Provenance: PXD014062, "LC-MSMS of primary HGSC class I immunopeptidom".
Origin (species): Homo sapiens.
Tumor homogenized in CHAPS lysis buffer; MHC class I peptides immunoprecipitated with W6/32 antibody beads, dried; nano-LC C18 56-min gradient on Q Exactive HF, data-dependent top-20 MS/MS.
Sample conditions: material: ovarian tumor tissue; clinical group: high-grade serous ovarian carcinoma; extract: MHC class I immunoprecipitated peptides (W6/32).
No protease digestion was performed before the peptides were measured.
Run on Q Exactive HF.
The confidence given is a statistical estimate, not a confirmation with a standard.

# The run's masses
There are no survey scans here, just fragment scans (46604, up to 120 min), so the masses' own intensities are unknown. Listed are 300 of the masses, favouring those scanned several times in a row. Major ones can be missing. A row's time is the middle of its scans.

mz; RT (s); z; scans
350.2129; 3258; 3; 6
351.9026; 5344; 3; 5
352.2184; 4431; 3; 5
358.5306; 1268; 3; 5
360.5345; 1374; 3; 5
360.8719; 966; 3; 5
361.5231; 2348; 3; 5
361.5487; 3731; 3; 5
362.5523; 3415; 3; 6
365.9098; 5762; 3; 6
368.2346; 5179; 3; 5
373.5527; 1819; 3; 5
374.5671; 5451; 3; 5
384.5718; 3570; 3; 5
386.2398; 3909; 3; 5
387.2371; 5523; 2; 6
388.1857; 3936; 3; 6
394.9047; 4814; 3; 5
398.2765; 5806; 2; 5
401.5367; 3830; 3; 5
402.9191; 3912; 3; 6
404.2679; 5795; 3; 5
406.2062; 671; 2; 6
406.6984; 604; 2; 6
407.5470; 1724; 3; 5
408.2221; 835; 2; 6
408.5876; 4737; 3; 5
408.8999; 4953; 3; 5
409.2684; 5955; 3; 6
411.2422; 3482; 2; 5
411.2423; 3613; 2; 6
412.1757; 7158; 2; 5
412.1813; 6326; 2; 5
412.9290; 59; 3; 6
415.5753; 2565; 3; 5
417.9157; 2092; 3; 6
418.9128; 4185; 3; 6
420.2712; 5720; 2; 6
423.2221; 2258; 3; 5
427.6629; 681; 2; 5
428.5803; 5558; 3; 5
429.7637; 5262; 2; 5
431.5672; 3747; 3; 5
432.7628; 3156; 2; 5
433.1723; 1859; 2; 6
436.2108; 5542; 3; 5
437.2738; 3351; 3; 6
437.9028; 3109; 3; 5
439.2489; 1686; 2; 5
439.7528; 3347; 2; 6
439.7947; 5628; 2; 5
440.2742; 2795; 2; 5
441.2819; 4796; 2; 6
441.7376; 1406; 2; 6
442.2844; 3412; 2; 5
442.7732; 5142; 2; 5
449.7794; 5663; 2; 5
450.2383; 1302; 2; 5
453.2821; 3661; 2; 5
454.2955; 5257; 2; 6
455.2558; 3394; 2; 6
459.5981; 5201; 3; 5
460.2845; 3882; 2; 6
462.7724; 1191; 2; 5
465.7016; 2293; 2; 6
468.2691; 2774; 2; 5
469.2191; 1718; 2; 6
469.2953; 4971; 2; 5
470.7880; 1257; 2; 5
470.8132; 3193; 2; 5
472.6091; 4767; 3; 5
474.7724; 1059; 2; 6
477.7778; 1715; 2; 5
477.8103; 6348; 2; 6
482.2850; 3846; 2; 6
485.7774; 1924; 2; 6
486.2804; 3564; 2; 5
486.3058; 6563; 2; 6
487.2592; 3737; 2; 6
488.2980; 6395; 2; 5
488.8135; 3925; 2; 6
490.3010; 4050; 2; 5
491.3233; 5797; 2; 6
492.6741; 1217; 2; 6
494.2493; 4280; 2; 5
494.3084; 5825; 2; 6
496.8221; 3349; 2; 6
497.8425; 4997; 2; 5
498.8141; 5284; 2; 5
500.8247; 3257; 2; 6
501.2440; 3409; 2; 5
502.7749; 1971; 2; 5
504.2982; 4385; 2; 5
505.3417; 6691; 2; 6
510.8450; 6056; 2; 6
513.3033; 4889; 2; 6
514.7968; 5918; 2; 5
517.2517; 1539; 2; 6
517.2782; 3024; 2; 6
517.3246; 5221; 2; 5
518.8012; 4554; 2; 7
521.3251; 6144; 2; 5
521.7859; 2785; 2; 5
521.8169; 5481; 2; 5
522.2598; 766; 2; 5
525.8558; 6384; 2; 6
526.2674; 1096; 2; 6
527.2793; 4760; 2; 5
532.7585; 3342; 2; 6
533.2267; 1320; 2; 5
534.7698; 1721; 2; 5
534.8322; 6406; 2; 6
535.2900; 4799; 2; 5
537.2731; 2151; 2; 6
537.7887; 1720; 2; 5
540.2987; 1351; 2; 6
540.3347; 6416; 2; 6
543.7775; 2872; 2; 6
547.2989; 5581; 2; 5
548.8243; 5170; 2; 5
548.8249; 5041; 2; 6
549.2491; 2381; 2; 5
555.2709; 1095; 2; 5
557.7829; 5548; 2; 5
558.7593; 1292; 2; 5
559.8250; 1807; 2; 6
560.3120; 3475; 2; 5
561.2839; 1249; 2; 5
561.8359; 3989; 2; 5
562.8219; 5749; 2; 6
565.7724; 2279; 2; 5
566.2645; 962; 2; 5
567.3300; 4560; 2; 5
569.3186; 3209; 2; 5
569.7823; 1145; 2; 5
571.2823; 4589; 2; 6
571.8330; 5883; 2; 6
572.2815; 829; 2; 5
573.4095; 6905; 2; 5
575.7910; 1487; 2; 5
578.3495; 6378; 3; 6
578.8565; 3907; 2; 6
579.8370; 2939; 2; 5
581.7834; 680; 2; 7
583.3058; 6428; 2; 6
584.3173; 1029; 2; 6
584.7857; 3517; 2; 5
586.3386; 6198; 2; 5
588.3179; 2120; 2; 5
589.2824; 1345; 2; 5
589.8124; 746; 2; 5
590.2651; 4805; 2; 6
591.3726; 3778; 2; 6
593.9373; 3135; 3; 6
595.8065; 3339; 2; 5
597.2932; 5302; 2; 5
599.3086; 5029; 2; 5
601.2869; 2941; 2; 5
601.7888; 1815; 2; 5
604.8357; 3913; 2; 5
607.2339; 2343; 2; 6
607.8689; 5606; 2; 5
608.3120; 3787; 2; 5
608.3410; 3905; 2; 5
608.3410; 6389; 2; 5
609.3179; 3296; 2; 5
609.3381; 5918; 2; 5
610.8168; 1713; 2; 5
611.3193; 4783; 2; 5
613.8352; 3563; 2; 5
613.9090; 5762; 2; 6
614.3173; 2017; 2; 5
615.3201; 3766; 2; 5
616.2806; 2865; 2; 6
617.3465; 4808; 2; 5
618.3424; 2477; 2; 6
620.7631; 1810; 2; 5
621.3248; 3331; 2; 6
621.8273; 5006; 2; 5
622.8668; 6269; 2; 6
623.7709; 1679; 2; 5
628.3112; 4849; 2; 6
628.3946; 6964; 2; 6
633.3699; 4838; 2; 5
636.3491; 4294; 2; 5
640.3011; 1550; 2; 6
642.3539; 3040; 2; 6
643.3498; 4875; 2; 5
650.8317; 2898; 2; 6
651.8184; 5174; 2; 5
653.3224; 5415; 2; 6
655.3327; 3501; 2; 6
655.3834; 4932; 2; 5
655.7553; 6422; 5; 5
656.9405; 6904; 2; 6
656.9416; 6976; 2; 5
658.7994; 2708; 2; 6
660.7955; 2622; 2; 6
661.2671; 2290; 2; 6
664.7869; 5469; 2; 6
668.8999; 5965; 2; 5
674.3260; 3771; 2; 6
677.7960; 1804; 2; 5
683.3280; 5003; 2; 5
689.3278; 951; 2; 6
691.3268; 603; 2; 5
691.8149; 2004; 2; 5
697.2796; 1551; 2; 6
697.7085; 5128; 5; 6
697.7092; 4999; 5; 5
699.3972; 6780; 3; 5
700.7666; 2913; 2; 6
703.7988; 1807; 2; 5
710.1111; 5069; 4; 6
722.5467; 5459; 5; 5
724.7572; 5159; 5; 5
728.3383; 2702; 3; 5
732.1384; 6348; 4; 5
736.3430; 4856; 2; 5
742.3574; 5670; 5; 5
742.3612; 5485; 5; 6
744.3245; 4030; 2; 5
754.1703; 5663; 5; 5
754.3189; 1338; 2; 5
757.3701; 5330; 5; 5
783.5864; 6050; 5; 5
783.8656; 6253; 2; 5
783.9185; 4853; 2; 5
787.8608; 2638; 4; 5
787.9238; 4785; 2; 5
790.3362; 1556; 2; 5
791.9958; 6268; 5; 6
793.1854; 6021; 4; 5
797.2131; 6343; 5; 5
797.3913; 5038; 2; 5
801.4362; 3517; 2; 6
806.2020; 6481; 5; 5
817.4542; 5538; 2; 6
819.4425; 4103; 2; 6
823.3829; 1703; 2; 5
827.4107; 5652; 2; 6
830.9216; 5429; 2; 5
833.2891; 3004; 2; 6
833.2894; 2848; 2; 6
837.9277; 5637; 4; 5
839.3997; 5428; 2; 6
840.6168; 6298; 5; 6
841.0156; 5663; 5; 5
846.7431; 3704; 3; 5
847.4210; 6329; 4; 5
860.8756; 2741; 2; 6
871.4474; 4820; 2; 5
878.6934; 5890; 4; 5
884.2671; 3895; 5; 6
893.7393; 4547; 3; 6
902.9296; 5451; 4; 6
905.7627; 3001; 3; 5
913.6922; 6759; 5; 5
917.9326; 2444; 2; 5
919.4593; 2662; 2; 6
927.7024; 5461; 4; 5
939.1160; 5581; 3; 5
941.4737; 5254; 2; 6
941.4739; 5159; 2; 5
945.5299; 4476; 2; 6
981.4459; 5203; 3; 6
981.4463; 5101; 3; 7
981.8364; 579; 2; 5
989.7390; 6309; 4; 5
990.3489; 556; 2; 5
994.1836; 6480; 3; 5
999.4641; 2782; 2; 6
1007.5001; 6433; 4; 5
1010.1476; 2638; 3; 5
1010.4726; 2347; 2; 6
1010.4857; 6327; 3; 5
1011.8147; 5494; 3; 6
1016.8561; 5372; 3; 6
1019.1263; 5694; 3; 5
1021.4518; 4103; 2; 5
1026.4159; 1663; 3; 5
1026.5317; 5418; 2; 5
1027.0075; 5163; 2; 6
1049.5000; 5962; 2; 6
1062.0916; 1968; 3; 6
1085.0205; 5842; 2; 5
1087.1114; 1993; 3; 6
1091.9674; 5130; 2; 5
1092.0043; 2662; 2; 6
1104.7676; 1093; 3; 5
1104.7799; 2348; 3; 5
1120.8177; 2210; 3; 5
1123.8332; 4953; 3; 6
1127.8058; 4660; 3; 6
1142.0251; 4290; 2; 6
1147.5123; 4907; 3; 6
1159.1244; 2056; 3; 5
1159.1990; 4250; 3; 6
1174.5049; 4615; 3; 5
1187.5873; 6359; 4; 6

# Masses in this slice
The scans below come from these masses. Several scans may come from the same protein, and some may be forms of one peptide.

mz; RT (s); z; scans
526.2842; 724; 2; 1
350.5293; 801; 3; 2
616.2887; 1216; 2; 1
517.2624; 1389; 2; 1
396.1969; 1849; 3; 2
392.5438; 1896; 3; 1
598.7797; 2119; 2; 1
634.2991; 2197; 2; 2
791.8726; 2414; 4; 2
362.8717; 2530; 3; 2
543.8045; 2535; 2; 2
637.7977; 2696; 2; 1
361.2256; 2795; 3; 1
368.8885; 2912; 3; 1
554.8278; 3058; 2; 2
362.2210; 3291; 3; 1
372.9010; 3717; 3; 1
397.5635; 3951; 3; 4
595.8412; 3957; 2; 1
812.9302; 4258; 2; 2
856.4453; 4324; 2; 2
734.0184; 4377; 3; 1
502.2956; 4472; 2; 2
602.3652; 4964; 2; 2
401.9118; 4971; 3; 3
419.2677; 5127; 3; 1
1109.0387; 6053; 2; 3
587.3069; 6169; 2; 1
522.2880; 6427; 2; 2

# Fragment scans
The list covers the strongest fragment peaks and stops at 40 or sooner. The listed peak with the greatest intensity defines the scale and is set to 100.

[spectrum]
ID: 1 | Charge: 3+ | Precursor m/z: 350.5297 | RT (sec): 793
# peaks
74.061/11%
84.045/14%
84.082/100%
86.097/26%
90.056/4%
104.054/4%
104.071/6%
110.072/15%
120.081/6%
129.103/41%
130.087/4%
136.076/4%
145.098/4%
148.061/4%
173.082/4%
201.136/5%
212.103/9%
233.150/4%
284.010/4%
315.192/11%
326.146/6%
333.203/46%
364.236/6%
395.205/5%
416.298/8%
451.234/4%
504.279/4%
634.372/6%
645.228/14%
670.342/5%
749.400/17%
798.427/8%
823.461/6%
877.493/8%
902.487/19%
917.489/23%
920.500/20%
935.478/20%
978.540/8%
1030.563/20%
Sequence: ATKDSMIRK
Estimated confidence: almost certain, 99%
Not ruled out: nothing close
Protein: Phosphoinositide 3-kinase adapter protein 1 (PIK3AP1, Q6ZUJ8)
Interpreted peaks:
74.061: y1^2+
84.082: K-NH3 immonium
86.097: L/I immonium
104.054: M immonium
129.103: y1-H2O
130.087: y1-NH3
145.098: a2
416.298: y3
634.372: y5
749.400: y6
877.493: y7
978.540: y8

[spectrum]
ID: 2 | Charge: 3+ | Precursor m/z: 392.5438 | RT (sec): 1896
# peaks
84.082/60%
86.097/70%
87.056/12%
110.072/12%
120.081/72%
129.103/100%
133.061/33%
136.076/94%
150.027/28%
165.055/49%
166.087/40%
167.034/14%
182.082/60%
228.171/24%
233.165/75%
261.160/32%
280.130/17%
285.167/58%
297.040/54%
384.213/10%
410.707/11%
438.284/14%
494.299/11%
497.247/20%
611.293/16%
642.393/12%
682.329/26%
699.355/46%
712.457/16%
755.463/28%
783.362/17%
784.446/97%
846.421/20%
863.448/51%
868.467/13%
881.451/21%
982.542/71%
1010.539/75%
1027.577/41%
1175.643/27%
Sequence: RQPDNAKALY
Estimated confidence: almost certain, 99%
Not ruled out: nothing close
Protein: Tetratricopeptide repeat protein 9C (TTC9C, Q8N5M4)
Interpreted peaks:
84.082: K-NH3 immonium
86.097: L/I immonium
87.056: N immonium
136.076: Y immonium
182.082: y1
285.167: b2
494.299: y4
497.247: b4
611.293: b5
682.329: b6
863.448: b8-H2O

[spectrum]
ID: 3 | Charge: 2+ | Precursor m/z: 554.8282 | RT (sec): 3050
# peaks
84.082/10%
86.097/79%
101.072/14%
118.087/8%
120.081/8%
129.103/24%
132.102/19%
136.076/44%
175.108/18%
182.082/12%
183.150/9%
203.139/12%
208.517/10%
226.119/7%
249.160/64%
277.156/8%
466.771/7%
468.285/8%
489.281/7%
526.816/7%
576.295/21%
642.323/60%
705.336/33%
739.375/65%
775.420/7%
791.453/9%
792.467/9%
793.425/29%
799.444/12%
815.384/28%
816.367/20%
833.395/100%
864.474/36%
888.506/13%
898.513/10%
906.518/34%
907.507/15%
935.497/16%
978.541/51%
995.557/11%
Sequence: LPVRPQTNAL
Estimated confidence: almost certain, 99%
Not ruled out: nothing close
Protein: Clathrin interactor 1 (CLINT1, Q14677)
Interpreted peaks:
86.097: L/I immonium
101.072: Q immonium
132.102: y1
183.150: a2
203.139: y2
489.281: b9^2+
792.467: b7
799.444: y7
888.506: b8-H2O
898.513: y8
906.518: b8
978.541: y9-NH3
995.557: y9

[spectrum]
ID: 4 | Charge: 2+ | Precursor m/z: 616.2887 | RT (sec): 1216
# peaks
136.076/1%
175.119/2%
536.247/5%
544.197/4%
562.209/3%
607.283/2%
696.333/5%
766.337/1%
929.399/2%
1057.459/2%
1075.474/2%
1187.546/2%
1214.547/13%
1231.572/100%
Sequence: RTYDETYQR
Estimated confidence: almost certain, 99%
Not ruled out: nothing close
Protein: Protein phosphatase 1 regulatory subunit 12A (PPP1R12A, O14974)
Interpreted peaks:
136.076: Y immonium
175.119: y1
536.247: b4
607.283: precursor-H2O^2+
696.333: y5
766.337: b6
929.399: b7
1057.459: b8
1075.474: y8
1231.572: precursor

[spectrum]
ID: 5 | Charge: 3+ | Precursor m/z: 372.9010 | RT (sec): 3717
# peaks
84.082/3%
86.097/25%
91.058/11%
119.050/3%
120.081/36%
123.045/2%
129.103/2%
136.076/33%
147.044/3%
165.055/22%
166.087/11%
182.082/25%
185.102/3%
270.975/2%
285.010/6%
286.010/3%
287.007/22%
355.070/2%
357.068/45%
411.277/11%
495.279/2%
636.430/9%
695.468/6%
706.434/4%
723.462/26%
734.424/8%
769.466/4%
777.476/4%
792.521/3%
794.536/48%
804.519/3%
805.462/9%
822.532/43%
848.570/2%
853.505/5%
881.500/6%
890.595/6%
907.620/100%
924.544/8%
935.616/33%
Sequence: RIIPRSVLY
Estimated confidence: almost certain, 99%
Not ruled out: nothing close
Protein: Nucleosome assembly protein 1-like 1 (NAP1L1, P55209)
Interpreted peaks:
86.097: L/I immonium
136.076: Y immonium
182.082: y1
636.430: b5
695.468: a6
706.434: b6-NH3
723.462: b6
734.424: y6
794.536: a7
804.519: b7-H2O
822.532: b7
907.620: a8
935.616: b8

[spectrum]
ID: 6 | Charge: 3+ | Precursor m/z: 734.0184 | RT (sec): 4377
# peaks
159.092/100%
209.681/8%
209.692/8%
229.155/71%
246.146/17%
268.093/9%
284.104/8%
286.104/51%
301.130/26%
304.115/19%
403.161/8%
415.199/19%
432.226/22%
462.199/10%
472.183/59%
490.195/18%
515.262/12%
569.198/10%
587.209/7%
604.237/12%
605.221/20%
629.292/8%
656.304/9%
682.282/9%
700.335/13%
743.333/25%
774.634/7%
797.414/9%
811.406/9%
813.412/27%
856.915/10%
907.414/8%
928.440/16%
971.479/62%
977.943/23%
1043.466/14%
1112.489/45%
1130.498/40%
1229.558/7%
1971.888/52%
Sequence: DLREDALDDSVSSSSVHASPL
Estimated confidence: almost certain, 99%
Not ruled out: nothing close
Protein: E3 SUMO-protein ligase RanBP2 (RANBP2, P49792) (or a close relative)
Interpreted peaks:
229.155: y2
629.292: b5
700.335: b6
797.414: y8
813.412: b7
907.414: b17^2+
928.440: b8
971.479: y10
977.943: b19-NH3^2+
1043.466: b9
1112.489: b10-H2O
1130.498: b10
1229.558: b11
1971.888: b19

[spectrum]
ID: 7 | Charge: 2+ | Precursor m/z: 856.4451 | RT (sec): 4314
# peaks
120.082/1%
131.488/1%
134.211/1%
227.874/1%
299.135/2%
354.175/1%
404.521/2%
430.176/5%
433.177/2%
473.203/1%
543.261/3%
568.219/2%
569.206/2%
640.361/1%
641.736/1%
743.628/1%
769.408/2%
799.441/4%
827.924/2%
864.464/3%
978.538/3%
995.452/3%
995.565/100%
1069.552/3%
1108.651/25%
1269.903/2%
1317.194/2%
Sequence: SSPSNMLPVRPQTNAL
Estimated confidence: highly likely, 90%
Not ruled out: nothing close
Protein: Clathrin interactor 1 (CLINT1, Q14677)
Interpreted peaks:
299.135: internal-PSN
430.176: internal-PSNM
473.203: b5
543.261: internal-PSNML
769.408: y14^2+
799.441: y7
978.538: y9-NH3
995.565: y9
1069.552: b10
1108.651: y10

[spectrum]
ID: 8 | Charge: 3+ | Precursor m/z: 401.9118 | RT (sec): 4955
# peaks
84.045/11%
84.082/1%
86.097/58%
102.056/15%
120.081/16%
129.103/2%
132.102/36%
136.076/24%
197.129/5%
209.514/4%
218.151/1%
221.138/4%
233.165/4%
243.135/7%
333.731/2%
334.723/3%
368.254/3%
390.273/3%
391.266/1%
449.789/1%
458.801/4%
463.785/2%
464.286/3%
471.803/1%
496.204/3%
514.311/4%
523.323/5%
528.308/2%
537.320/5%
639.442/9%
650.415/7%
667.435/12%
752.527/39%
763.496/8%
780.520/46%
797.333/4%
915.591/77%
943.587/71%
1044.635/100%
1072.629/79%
Sequence: RQRIILYEL
Estimated confidence: almost certain, 99%
Not ruled out: nothing close
Protein: Voltage-gated chloride channel TMC4 (TMC4, Q7Z404)
Interpreted peaks:
84.045: E-H2O immonium
86.097: L/I immonium
102.056: E immonium
132.102: y1
136.076: Y immonium
221.138: b3^2+
243.135: y2-H2O
463.785: b7-NH3^2+
528.308: b8-NH3^2+
639.442: a5
650.415: b5-NH3
667.435: b5
752.527: a6
763.496: b6-NH3
780.520: b6
915.591: a7
943.587: b7
1044.635: a8
1072.629: b8

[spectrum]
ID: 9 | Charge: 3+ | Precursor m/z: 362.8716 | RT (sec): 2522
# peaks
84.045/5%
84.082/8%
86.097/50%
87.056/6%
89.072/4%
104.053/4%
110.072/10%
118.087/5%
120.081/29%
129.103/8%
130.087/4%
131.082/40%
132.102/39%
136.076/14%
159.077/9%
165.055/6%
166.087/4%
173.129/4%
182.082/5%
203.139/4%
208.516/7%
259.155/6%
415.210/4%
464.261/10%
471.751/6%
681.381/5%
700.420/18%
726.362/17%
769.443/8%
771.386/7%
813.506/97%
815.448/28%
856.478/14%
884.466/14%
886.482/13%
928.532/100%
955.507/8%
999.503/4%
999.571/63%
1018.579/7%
Sequence: SADGRRQLAL
Estimated confidence: almost certain, 99%
Not ruled out: nothing close
Protein: Phosphatidylserine lipase ABHD16A (ABHD16A, O95870)
Interpreted peaks:
84.045: Q-NH3 immonium
86.097: L/I immonium
131.082: a2
132.102: y1
159.077: b2
203.139: y2
771.386: b7
813.506: y7
856.478: a8
884.466: b8
928.532: y8
955.507: b9
999.571: y9

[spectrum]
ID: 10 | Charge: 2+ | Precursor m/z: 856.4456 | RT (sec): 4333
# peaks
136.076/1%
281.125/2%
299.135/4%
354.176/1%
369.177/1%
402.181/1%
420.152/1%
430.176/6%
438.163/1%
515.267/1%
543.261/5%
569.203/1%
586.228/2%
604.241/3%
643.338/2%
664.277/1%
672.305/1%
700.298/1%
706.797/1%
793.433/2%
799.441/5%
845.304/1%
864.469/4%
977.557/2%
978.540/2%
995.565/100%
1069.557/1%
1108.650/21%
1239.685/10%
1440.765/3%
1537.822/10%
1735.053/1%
Same precursor as scan 7 and at about the same time. The peaks in common include scan 7's b10, y7, y9 and y10.
Sequence: SSPSNMLPVRPQTNAL
Estimated confidence: highly likely, 90%
Not ruled out: nothing close
Protein: Clathrin interactor 1 (CLINT1, Q14677)
Interpreted peaks:
281.125: internal-PSN-H2O
299.135: internal-PSN
430.176: internal-PSNM
543.261: internal-PSNML
586.228: b6-H2O
604.241: b6
643.338: y6
700.298: b7-NH3
799.441: y7
977.557: y9-H2O
978.540: y9-NH3
995.565: y9
1069.557: b10
1108.650: y10
1239.685: y11
1440.765: y13
1537.822: y14

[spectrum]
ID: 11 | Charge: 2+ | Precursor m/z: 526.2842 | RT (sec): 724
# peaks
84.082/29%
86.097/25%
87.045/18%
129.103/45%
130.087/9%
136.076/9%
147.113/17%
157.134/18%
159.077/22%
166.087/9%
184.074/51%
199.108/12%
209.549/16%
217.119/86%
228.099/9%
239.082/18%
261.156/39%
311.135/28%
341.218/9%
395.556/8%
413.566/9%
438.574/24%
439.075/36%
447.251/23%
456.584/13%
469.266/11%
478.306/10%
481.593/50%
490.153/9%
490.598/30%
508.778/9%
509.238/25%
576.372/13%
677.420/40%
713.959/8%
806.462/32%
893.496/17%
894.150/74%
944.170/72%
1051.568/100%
Sequence: GTSETSKTLK
Estimated confidence: almost certain, 99%
Not ruled out: nothing close
Protein: E3 SUMO-protein ligase RanBP2 (RANBP2, P49792)
Interpreted peaks:
84.082: K-NH3 immonium
86.097: L/I immonium
129.103: y1-H2O
130.087: y1-NH3
147.113: y1
159.077: b2
228.099: b3-H2O
447.251: y8^2+
576.372: y5
677.420: y6
806.462: y7
893.496: y8
1051.568: precursor

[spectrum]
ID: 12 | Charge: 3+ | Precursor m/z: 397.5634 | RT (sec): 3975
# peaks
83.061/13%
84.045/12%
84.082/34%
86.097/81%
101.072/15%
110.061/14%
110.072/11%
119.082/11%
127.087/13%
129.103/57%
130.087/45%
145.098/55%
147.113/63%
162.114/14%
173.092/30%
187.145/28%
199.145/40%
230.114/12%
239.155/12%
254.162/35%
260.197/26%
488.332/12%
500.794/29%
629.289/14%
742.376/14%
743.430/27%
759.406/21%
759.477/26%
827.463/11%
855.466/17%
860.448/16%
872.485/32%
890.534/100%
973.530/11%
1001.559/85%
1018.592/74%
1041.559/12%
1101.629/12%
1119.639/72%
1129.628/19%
Sequence: ATQMVRMILK
Estimated confidence: almost certain, 99%
Not ruled out: nothing close
Protein: T-complex protein 1 subunit epsilon (CCT5, P48643)
Interpreted peaks:
84.045: Q-NH3 immonium
84.082: K-NH3 immonium
86.097: L/I immonium
101.072: Q immonium
129.103: y1-H2O
130.087: y1-NH3
145.098: a2
147.113: y1
173.092: b2
187.145: y3^2+
230.114: internal-TQ
260.197: y2
890.534: y7
1001.559: y8-NH3
1018.592: y8
1101.629: y9-H2O
1119.639: y9

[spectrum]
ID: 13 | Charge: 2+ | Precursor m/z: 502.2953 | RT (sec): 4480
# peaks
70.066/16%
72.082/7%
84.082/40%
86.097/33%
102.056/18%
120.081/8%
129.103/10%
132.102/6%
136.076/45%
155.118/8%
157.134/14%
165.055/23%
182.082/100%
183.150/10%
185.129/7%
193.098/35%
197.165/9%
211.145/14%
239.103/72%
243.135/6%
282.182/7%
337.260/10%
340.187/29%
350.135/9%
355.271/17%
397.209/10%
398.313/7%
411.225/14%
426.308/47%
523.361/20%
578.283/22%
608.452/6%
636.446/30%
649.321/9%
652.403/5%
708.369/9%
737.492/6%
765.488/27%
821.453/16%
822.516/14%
Sequence: KLIAPLEGY
Estimated confidence: almost certain, 99%
Not ruled out: nothing close
Protein: Voltage-gated chloride channel TMC4 (TMC4, Q7Z404)
Interpreted peaks:
70.066: P immonium
84.082: K-NH3 immonium
86.097: L/I immonium
102.056: E immonium
136.076: Y immonium
157.134: internal-IA-CO
182.082: y1
183.150: internal-PL-CO
185.129: internal-IA
211.145: internal-PL
239.103: y2
243.135: internal-LE
282.182: internal-IAP
337.260: b3-H2O
340.187: internal-PLE
350.135: y3-H2O
355.271: b3
397.209: internal-PLEG
398.313: a4
411.225: internal-APLE
426.308: b4
523.361: b5
578.283: y5
608.452: a6
636.446: b6
649.321: y6
737.492: a7
765.488: b7
822.516: b8

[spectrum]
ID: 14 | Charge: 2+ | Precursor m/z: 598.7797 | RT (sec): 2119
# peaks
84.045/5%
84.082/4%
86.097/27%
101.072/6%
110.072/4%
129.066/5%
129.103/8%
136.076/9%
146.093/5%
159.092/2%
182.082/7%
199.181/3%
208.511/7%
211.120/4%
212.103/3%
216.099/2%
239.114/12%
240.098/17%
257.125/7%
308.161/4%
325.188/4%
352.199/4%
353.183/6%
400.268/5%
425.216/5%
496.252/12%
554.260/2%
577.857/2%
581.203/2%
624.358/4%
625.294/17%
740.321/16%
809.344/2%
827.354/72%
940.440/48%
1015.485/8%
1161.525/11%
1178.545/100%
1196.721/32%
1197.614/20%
Sequence: QQISDEASRY
Estimated confidence: almost certain, 99%
Not ruled out: nothing close
Protein: Ubiquitin carboxyl-terminal hydrolase 9X (USP9X, Q93008)
Interpreted peaks:
84.045: E-H2O immonium
86.097: L/I immonium
101.072: a1
136.076: Y immonium
182.082: y1
239.114: b2-H2O
240.098: b2-NH3
257.125: b2
352.199: b3-H2O
353.183: b3-NH3
425.216: y3
496.252: y4
554.260: b5-H2O
625.294: y5
740.321: y6
809.344: y7-H2O
827.354: y7
940.440: y8
1015.485: b9

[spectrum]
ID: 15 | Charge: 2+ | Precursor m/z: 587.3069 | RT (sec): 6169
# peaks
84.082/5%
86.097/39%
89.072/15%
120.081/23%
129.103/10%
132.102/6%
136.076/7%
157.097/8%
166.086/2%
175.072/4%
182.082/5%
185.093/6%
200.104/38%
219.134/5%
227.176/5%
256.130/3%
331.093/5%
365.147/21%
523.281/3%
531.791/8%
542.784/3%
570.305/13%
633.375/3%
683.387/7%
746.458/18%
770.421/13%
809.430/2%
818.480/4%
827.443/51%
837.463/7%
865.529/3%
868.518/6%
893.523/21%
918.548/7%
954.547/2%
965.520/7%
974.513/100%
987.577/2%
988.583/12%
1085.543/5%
Sequence: AQFGSIFRTF
Estimated confidence: almost certain, 99%
Not ruled out: nothing close
Protein: 5'-nucleotidase domain-containing protein 2 (NT5DC2, Q9H857)
Interpreted peaks:
86.097: L/I immonium
120.081: F immonium
166.086: y1
200.104: b2
542.784: y9-H2O^2+
570.305: y4
683.387: y5
770.421: y6
809.430: y7-H2O
827.443: y7
974.513: y8
1085.543: y9-NH3

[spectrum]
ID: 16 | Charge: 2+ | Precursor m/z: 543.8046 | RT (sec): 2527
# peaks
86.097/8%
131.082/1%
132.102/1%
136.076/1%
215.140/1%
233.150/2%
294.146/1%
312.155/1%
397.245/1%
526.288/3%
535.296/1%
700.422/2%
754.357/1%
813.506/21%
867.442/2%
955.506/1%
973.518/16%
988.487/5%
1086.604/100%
Same neutral mass as scan 9, in a different charge state and at about the same time. Recurring here: that scan's b9, y1 and y7.
Sequence: SADGRRQLAL
Estimated confidence: about even, 60%
Not ruled out: something else - about even, 40%
Protein: Phosphatidylserine lipase ABHD16A (ABHD16A, O95870), if the peptide is right
Interpreted peaks:
86.097: L/I immonium
131.082: a2
132.102: y1
535.296: precursor-NH3^2+
754.357: b7-NH3
813.506: y7
867.442: b8-NH3
955.506: b9
1086.604: precursor

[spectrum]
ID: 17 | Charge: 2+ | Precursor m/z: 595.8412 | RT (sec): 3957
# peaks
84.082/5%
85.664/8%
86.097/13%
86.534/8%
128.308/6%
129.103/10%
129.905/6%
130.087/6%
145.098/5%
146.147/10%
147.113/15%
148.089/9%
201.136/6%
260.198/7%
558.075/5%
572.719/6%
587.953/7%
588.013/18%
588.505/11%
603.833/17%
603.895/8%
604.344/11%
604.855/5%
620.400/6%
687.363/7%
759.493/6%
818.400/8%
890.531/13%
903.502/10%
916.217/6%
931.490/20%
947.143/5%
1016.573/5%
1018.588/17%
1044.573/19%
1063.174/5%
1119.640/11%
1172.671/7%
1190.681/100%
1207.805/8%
The same neutral mass as scan 12, at another charge and at about the same time. Shared peaks include that scan's y1, y2, y7, y8 and y9.
Sequence: ATQMVRMILK
Estimated confidence: almost certain, 99%
Not ruled out: nothing close
Protein: T-complex protein 1 subunit epsilon (CCT5, P48643)
Interpreted peaks:
84.082: K-NH3 immonium
86.097: L/I immonium
129.103: y1-H2O
130.087: y1-NH3
145.098: a2
147.113: y1
260.198: y2
687.363: b6
759.493: y6
818.400: b7
890.531: y7
931.490: b8
1016.573: a9
1018.588: y8
1044.573: b9
1119.640: y9
1190.681: precursor

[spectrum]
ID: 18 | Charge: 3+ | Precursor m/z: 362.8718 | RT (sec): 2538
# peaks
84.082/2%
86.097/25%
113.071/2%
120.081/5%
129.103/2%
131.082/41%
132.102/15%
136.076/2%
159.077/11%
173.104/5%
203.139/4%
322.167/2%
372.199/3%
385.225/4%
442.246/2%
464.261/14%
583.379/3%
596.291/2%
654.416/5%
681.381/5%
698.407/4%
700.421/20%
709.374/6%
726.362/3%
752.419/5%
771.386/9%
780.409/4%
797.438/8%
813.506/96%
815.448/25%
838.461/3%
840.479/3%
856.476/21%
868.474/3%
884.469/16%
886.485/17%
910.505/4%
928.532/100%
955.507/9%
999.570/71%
Same precursor as scan 9 and at about the same time. Recurring here: scan 9's b7, b8, b9, y1, y2, y7, y8 and y9.
Sequence: SADGRRQLAL
Estimated confidence: almost certain, 99%
Not ruled out: nothing close
Protein: Phosphatidylserine lipase ABHD16A (ABHD16A, O95870)
Interpreted peaks:
86.097: L/I immonium
131.082: a2
132.102: y1
159.077: b2
203.139: y2
322.167: b6^2+
771.386: b7
813.506: y7
856.476: a8
884.469: b8
928.532: y8
955.507: b9
999.570: y9

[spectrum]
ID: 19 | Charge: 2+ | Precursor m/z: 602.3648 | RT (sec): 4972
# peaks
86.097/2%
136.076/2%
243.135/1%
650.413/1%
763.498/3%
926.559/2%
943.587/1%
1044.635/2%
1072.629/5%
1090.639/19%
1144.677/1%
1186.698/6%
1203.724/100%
Sequence: RQRIILYEL
Estimated confidence: highly likely, 90%
Not ruled out: nothing close
Protein: Voltage-gated chloride channel TMC4 (TMC4, Q7Z404)
Interpreted peaks:
86.097: L/I immonium
136.076: Y immonium
243.135: y2-H2O
650.413: b5-NH3
763.498: b6-NH3
926.559: b7-NH3
943.587: b7
1044.635: a8
1072.629: b8
1203.724: precursor

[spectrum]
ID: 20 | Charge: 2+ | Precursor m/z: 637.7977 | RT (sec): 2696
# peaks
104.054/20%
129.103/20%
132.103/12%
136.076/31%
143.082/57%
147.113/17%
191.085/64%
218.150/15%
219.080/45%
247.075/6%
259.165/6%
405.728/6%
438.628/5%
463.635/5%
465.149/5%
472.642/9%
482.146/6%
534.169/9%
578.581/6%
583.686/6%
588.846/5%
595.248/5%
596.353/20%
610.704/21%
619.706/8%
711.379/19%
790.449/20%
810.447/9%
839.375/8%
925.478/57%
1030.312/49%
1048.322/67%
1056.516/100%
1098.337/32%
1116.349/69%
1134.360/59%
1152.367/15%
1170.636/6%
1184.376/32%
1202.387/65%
Sequence: SMMDVDHQIAK
Estimated confidence: almost certain, 99%
Not ruled out: nothing close
Protein: T-complex protein 1 subunit epsilon (CCT5, P48643)
Interpreted peaks:
104.054: M immonium
129.103: y1-H2O
147.113: y1
191.085: a2
218.150: y2
219.080: b2
405.728: y7^2+
465.149: b4
596.353: y5
711.379: y6
810.447: y7
925.478: y8
1056.516: y9

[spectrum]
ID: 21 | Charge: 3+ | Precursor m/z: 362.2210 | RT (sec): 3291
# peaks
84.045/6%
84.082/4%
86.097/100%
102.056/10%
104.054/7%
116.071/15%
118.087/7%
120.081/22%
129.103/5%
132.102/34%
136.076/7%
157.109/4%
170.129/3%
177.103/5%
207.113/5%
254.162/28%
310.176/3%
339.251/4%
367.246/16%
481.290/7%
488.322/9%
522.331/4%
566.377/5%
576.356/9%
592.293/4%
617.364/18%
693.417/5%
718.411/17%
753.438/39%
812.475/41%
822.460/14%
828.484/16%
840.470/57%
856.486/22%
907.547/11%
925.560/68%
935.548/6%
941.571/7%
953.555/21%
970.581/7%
Sequence: RPITERSLL
Estimated confidence: almost certain, 99%
Not ruled out: nothing close
Protein: Fasciculation and elongation protein zeta-2 (FEZ2, Q9UHY8)
Interpreted peaks:
84.045: E-H2O immonium
86.097: L/I immonium
102.056: E immonium
132.102: y1
254.162: b2
339.251: a3
367.246: b3
488.322: y4
617.364: y5
718.411: y6
753.438: b6
812.475: a7
822.460: b7-H2O
840.470: b7
925.560: a8
935.548: b8-H2O
953.555: b8

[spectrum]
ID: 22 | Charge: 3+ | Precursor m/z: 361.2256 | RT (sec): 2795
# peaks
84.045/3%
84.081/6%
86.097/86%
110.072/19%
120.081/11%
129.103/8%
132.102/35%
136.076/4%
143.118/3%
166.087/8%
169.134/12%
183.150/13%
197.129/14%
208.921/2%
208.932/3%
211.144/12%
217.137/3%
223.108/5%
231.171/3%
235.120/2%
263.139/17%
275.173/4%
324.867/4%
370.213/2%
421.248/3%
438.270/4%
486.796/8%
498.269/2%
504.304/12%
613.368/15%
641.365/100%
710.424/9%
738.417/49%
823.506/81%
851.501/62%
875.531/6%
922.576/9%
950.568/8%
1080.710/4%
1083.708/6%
Sequence: LPRHHPLVL
Estimated confidence: highly likely, 95%
Not ruled out: nothing close
Protein: Lysine-specific demethylase 4A (KDM4A, O75164)
Interpreted peaks:
86.097: L/I immonium
110.072: H immonium
132.102: y1
183.150: a2
211.144: b2
231.171: y2
235.120: internal-HP
504.304: b4
613.368: a5
641.365: b5
710.424: a6
738.417: b6
823.506: a7
851.501: b7
922.576: a8
950.568: b8

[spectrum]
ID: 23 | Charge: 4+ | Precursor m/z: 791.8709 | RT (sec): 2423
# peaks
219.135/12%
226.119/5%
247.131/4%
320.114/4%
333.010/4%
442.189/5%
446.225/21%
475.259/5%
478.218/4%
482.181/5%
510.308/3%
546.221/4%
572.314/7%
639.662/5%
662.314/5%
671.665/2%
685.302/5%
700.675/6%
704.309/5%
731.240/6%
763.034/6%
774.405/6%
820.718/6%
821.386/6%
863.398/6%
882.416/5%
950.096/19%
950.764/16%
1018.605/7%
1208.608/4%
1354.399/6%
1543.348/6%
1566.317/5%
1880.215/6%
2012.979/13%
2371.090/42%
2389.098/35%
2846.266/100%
Sequence: none found

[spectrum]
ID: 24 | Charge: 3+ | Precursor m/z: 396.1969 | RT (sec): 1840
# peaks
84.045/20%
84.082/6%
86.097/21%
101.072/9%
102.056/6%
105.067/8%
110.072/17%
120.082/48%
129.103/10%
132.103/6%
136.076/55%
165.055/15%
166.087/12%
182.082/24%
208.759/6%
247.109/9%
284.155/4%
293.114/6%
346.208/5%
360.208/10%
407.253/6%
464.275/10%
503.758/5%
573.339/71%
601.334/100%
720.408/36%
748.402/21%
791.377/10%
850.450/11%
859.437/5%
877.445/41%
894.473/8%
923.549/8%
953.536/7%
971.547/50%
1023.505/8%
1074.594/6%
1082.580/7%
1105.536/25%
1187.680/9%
Sequence: RLHGHFEQY
Estimated confidence: almost certain, 99%
Not ruled out: nothing close
Protein: TBC1 domain family member 2B (TBC1D2B, Q9UPU7)
Interpreted peaks:
84.045: E-H2O immonium
86.097: L/I immonium
101.072: Q immonium
102.056: E immonium
110.072: H immonium
120.082: F immonium
136.076: Y immonium
182.082: y1
293.114: y2-NH3
407.253: b3
464.275: b4
573.339: a5
601.334: b5
720.408: a6
748.402: b6
859.437: b7-H2O
877.445: b7

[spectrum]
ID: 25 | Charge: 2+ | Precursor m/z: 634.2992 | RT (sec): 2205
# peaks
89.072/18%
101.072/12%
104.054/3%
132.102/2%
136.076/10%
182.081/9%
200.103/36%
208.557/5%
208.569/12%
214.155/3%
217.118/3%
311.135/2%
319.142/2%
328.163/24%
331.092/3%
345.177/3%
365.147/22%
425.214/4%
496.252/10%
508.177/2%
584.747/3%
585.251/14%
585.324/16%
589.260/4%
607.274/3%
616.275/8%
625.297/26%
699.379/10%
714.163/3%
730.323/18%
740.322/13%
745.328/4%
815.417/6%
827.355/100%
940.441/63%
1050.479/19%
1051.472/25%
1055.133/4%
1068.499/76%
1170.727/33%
Relative to scan 14, the neutral mass is about 71.04 Da heavier. Shared peaks include scan 14's y1, y3, y4, y5, y6, y7 and y8. Moved by the same mass: that scan's b2 to 328.163 (b3 here).
Sequence: AQQISDEASRY
Estimated confidence: almost certain, 99%
Not ruled out: nothing close
Protein: Ubiquitin carboxyl-terminal hydrolase 9X (USP9X, Q93008)
Interpreted peaks:
101.072: Q immonium
136.076: Y immonium
182.081: y1
200.103: b2
311.135: b3-NH3
328.163: b3
425.214: y3
496.252: y4
625.297: y5
740.322: y6
827.355: y7
940.441: y8
1050.479: y9-H2O
1051.472: y9-NH3
1068.499: y9

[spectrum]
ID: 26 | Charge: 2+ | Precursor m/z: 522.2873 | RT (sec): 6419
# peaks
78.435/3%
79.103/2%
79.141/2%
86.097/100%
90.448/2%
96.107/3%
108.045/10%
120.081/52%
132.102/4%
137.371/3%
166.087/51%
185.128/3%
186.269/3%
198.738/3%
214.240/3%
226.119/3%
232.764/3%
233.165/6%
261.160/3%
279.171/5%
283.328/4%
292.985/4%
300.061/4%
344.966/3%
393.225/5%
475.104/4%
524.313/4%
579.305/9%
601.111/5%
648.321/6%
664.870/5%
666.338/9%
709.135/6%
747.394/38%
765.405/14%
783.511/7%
Sequence: ALAHWSVIF
Estimated confidence: highly likely, 95%
Not ruled out: nothing close
Protein: TBC1 domain family member 31 (TBC1D31, Q96DN5)
Interpreted peaks:
86.097: L/I immonium
120.081: F immonium
166.087: y1
185.128: b2
261.160: y2-H2O
279.171: y2
393.225: b4
579.305: b5
648.321: b6-H2O
666.338: b6
747.394: b7-H2O
765.405: b7

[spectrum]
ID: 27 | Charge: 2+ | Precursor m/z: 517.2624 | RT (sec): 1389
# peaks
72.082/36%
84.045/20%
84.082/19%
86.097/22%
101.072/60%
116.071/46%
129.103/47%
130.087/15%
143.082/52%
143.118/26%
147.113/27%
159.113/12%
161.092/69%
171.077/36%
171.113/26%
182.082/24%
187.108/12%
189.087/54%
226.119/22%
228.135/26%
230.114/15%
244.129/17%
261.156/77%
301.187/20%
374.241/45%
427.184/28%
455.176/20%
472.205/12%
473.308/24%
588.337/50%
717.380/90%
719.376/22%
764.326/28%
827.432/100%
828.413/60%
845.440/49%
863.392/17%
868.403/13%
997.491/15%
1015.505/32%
Sequence: STQEDVINK
Estimated confidence: almost certain, 99%
Not ruled out: nothing close
Protein: Elongation factor G, mitochondrial (GFM1, Q96RP9)
Interpreted peaks:
72.082: V immonium
84.045: E-H2O immonium
84.082: K-NH3 immonium
86.097: L/I immonium
101.072: Q immonium
129.103: y1-H2O
130.087: y1-NH3
147.113: y1
161.092: a2
171.077: b2-H2O
189.087: b2
228.135: internal-IN
230.114: internal-TQ
244.129: y2-NH3
261.156: y2
374.241: y3
472.205: internal-QEDV
473.308: y4
588.337: y5
717.380: y6
827.432: y7-H2O
828.413: y7-NH3
845.440: y7

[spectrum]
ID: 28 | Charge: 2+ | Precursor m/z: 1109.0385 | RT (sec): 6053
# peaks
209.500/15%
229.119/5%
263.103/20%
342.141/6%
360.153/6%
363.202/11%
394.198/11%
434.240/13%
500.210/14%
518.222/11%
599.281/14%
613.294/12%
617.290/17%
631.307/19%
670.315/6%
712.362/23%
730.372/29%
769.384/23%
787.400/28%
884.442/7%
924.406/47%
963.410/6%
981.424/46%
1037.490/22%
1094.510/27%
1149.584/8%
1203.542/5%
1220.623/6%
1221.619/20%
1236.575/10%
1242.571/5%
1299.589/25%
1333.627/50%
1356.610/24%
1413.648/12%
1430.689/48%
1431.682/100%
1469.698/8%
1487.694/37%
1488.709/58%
Sequence: VSGSQSALGPPPAASNSSDLFDL
Estimated confidence: highly likely, 90%
Not ruled out: nothing close
Protein: Clathrin interactor 1 (CLINT1, Q14677)
Interpreted peaks:
229.119: y2-H2O
360.153: internal-SGSQ
363.202: internal-PPPA
394.198: y3
434.240: internal-PPPAA
599.281: b7-H2O
617.290: b7
712.362: b8-H2O
730.372: b8
769.384: b9-H2O
787.400: b9
884.442: b10
1149.584: b13
1220.623: b14
1236.575: y12
1333.627: y13
1413.648: y14-NH3
1430.689: y14
1469.698: y15-H2O
1487.694: y15
1488.709: y15 isotope

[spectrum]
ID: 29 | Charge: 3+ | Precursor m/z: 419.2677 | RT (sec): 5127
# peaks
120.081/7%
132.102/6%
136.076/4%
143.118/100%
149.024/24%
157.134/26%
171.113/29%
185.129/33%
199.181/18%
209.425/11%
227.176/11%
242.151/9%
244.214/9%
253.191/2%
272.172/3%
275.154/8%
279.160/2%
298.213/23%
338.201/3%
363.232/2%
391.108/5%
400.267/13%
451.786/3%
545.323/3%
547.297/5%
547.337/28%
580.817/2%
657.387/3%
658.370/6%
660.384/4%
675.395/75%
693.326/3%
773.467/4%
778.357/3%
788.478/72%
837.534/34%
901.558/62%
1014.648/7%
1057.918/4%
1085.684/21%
Sequence: AVALLIQFPRK
Estimated confidence: almost certain, 99%
Not ruled out: nothing close
Protein: Voltage-gated chloride channel TMC4 (TMC4, Q7Z404)
Interpreted peaks:
120.081: F immonium
143.118: a2
157.134: internal-AL-CO
171.113: b2
185.129: internal-AL
199.181: internal-LL-CO
227.176: internal-LL
242.151: b3
298.213: internal-ALL
338.201: y5^2+
400.267: y3
547.337: y4
658.370: y5-NH3
675.395: y5
788.478: y6
901.558: y7
1014.648: y8
1085.684: y9

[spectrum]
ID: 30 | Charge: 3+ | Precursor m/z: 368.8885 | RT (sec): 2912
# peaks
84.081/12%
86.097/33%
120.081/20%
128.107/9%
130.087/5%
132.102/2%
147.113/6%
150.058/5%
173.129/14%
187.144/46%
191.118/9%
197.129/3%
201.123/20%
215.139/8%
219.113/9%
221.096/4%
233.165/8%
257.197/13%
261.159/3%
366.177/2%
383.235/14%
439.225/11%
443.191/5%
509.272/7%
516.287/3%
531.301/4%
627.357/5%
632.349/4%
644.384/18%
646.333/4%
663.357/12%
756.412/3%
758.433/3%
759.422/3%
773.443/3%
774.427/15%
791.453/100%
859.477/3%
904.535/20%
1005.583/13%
Sequence: VTIFIRGGNK
Estimated confidence: almost certain, 99%
Not ruled out: nothing close
Protein: T-complex protein 1 subunit epsilon (CCT5, P48643)
Interpreted peaks:
84.081: K-NH3 immonium
86.097: L/I immonium
120.081: F immonium
130.087: y1-NH3
147.113: y1
173.129: a2
187.144: internal-TI-CO
197.129: internal-TI-H2O
201.123: b2
215.139: internal-TI
261.159: y2
531.301: y5
627.357: y6-NH3
644.384: y6
774.427: y7-NH3
791.453: y7
904.535: y8
1005.583: y9

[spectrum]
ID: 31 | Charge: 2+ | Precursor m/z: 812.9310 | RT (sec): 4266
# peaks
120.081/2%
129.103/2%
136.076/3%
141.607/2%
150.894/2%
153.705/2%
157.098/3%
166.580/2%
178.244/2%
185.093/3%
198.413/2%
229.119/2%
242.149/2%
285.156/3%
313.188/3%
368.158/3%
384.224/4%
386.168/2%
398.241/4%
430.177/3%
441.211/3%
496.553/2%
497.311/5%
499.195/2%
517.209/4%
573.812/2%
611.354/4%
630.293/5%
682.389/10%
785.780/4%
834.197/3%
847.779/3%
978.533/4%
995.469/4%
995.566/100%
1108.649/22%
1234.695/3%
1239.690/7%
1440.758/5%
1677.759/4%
Relative to scan 7, this peptide measures about 87.03 Da lighter. Shared peaks include scan 7's y9 and y10. Moved by the same mass: scan 7's b5 to 386.168 (b4 here).
Sequence: SPSNMLPVRPQTNAL
Estimated confidence: highly likely, 90%
Not ruled out: nothing close
Protein: Clathrin interactor 1 (CLINT1, Q14677)
Interpreted peaks:
157.098: a2
185.093: b2
368.158: b4-H2O
386.168: b4
430.177: internal-PSNM
441.211: internal-PQTN
499.195: b5-H2O
517.209: b5
630.293: b6
978.533: y9-NH3
995.566: y9
1108.649: y10
1239.690: y11
1440.758: y13

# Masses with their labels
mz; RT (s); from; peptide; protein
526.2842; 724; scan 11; GTSETSKTLK; RANBP2
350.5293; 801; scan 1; ATKDSMIRK; PIK3AP1
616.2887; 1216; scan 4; RTYDETYQR; PPP1R12A
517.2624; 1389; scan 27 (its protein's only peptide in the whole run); STQEDVINK; GFM1 (rests on one peptide)
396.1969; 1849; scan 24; RLHGHFEQY; TBC1D2B
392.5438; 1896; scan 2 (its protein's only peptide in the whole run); RQPDNAKALY; TTC9C (rests on one peptide)
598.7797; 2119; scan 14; QQISDEASRY; USP9X
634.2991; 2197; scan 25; AQQISDEASRY; USP9X
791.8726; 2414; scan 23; unknown; -
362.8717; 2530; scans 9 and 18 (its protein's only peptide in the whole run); SADGRRQLAL; ABHD16A (rests on one peptide)
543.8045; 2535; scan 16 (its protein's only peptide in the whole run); SADGRRQLAL (uncertain); ABHD16A, if the peptide is right (rests on one peptide)
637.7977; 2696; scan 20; SMMDVDHQIAK; CCT5
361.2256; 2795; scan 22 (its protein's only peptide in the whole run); LPRHHPLVL; KDM4A (rests on one peptide)
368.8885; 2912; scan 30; VTIFIRGGNK; CCT5
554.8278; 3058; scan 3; LPVRPQTNAL; CLINT1
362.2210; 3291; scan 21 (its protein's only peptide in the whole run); RPITERSLL; FEZ2 (rests on one peptide)
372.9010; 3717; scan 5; RIIPRSVLY; NAP1L1
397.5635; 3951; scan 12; ATQMVRMILK; CCT5
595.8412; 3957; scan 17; ATQMVRMILK; CCT5
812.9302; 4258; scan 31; SPSNMLPVRPQTNAL; CLINT1
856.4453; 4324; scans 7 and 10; SSPSNMLPVRPQTNAL; CLINT1
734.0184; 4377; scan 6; DLREDALDDSVSSSSVHASPL; RANBP2 (or a close relative)
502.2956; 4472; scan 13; KLIAPLEGY; TMC4
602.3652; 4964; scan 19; RQRIILYEL; TMC4
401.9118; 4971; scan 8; RQRIILYEL; TMC4
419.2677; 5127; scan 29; AVALLIQFPRK; TMC4
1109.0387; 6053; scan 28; VSGSQSALGPPPAASNSSDLFDL; CLINT1
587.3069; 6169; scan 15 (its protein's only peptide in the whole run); AQFGSIFRTF; NT5DC2 (rests on one peptide)
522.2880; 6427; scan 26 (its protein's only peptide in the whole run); ALAHWSVIF; TBC1D31 (rests on one peptide)

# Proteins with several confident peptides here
- Scans 3, 7, 10, 28 and 31: 4 peptides of Clathrin interactor 1 (CLINT1, Q14677). These scans cover residues 404-426 and 529-544 of its 625 residues.
- Scans 6 and 11: 2 peptides of E3 SUMO-protein ligase RanBP2 (RANBP2, P49792). These scans cover residues 1524-1533 and 2228-2248 of its 3224 residues. 1 of the peptides could also come from a close relative.
- Scans 8, 13, 19 and 29: 3 peptides of Voltage-gated chloride channel TMC4 (TMC4, Q7Z404). These scans cover residues 312-320, 412-420 and 497-507 of its 712 residues.
- Scans 12, 17, 20 and 30: 3 peptides of T-complex protein 1 subunit epsilon (CCT5, P48643). These scans cover residues 79-89, 383-392 and 520-529 of its 541 residues.
- Scans 14 and 25: 2 peptides of Ubiquitin carboxyl-terminal hydrolase 9X (USP9X, Q93008). These scans cover residues 1222-1232 of its 2554 residues.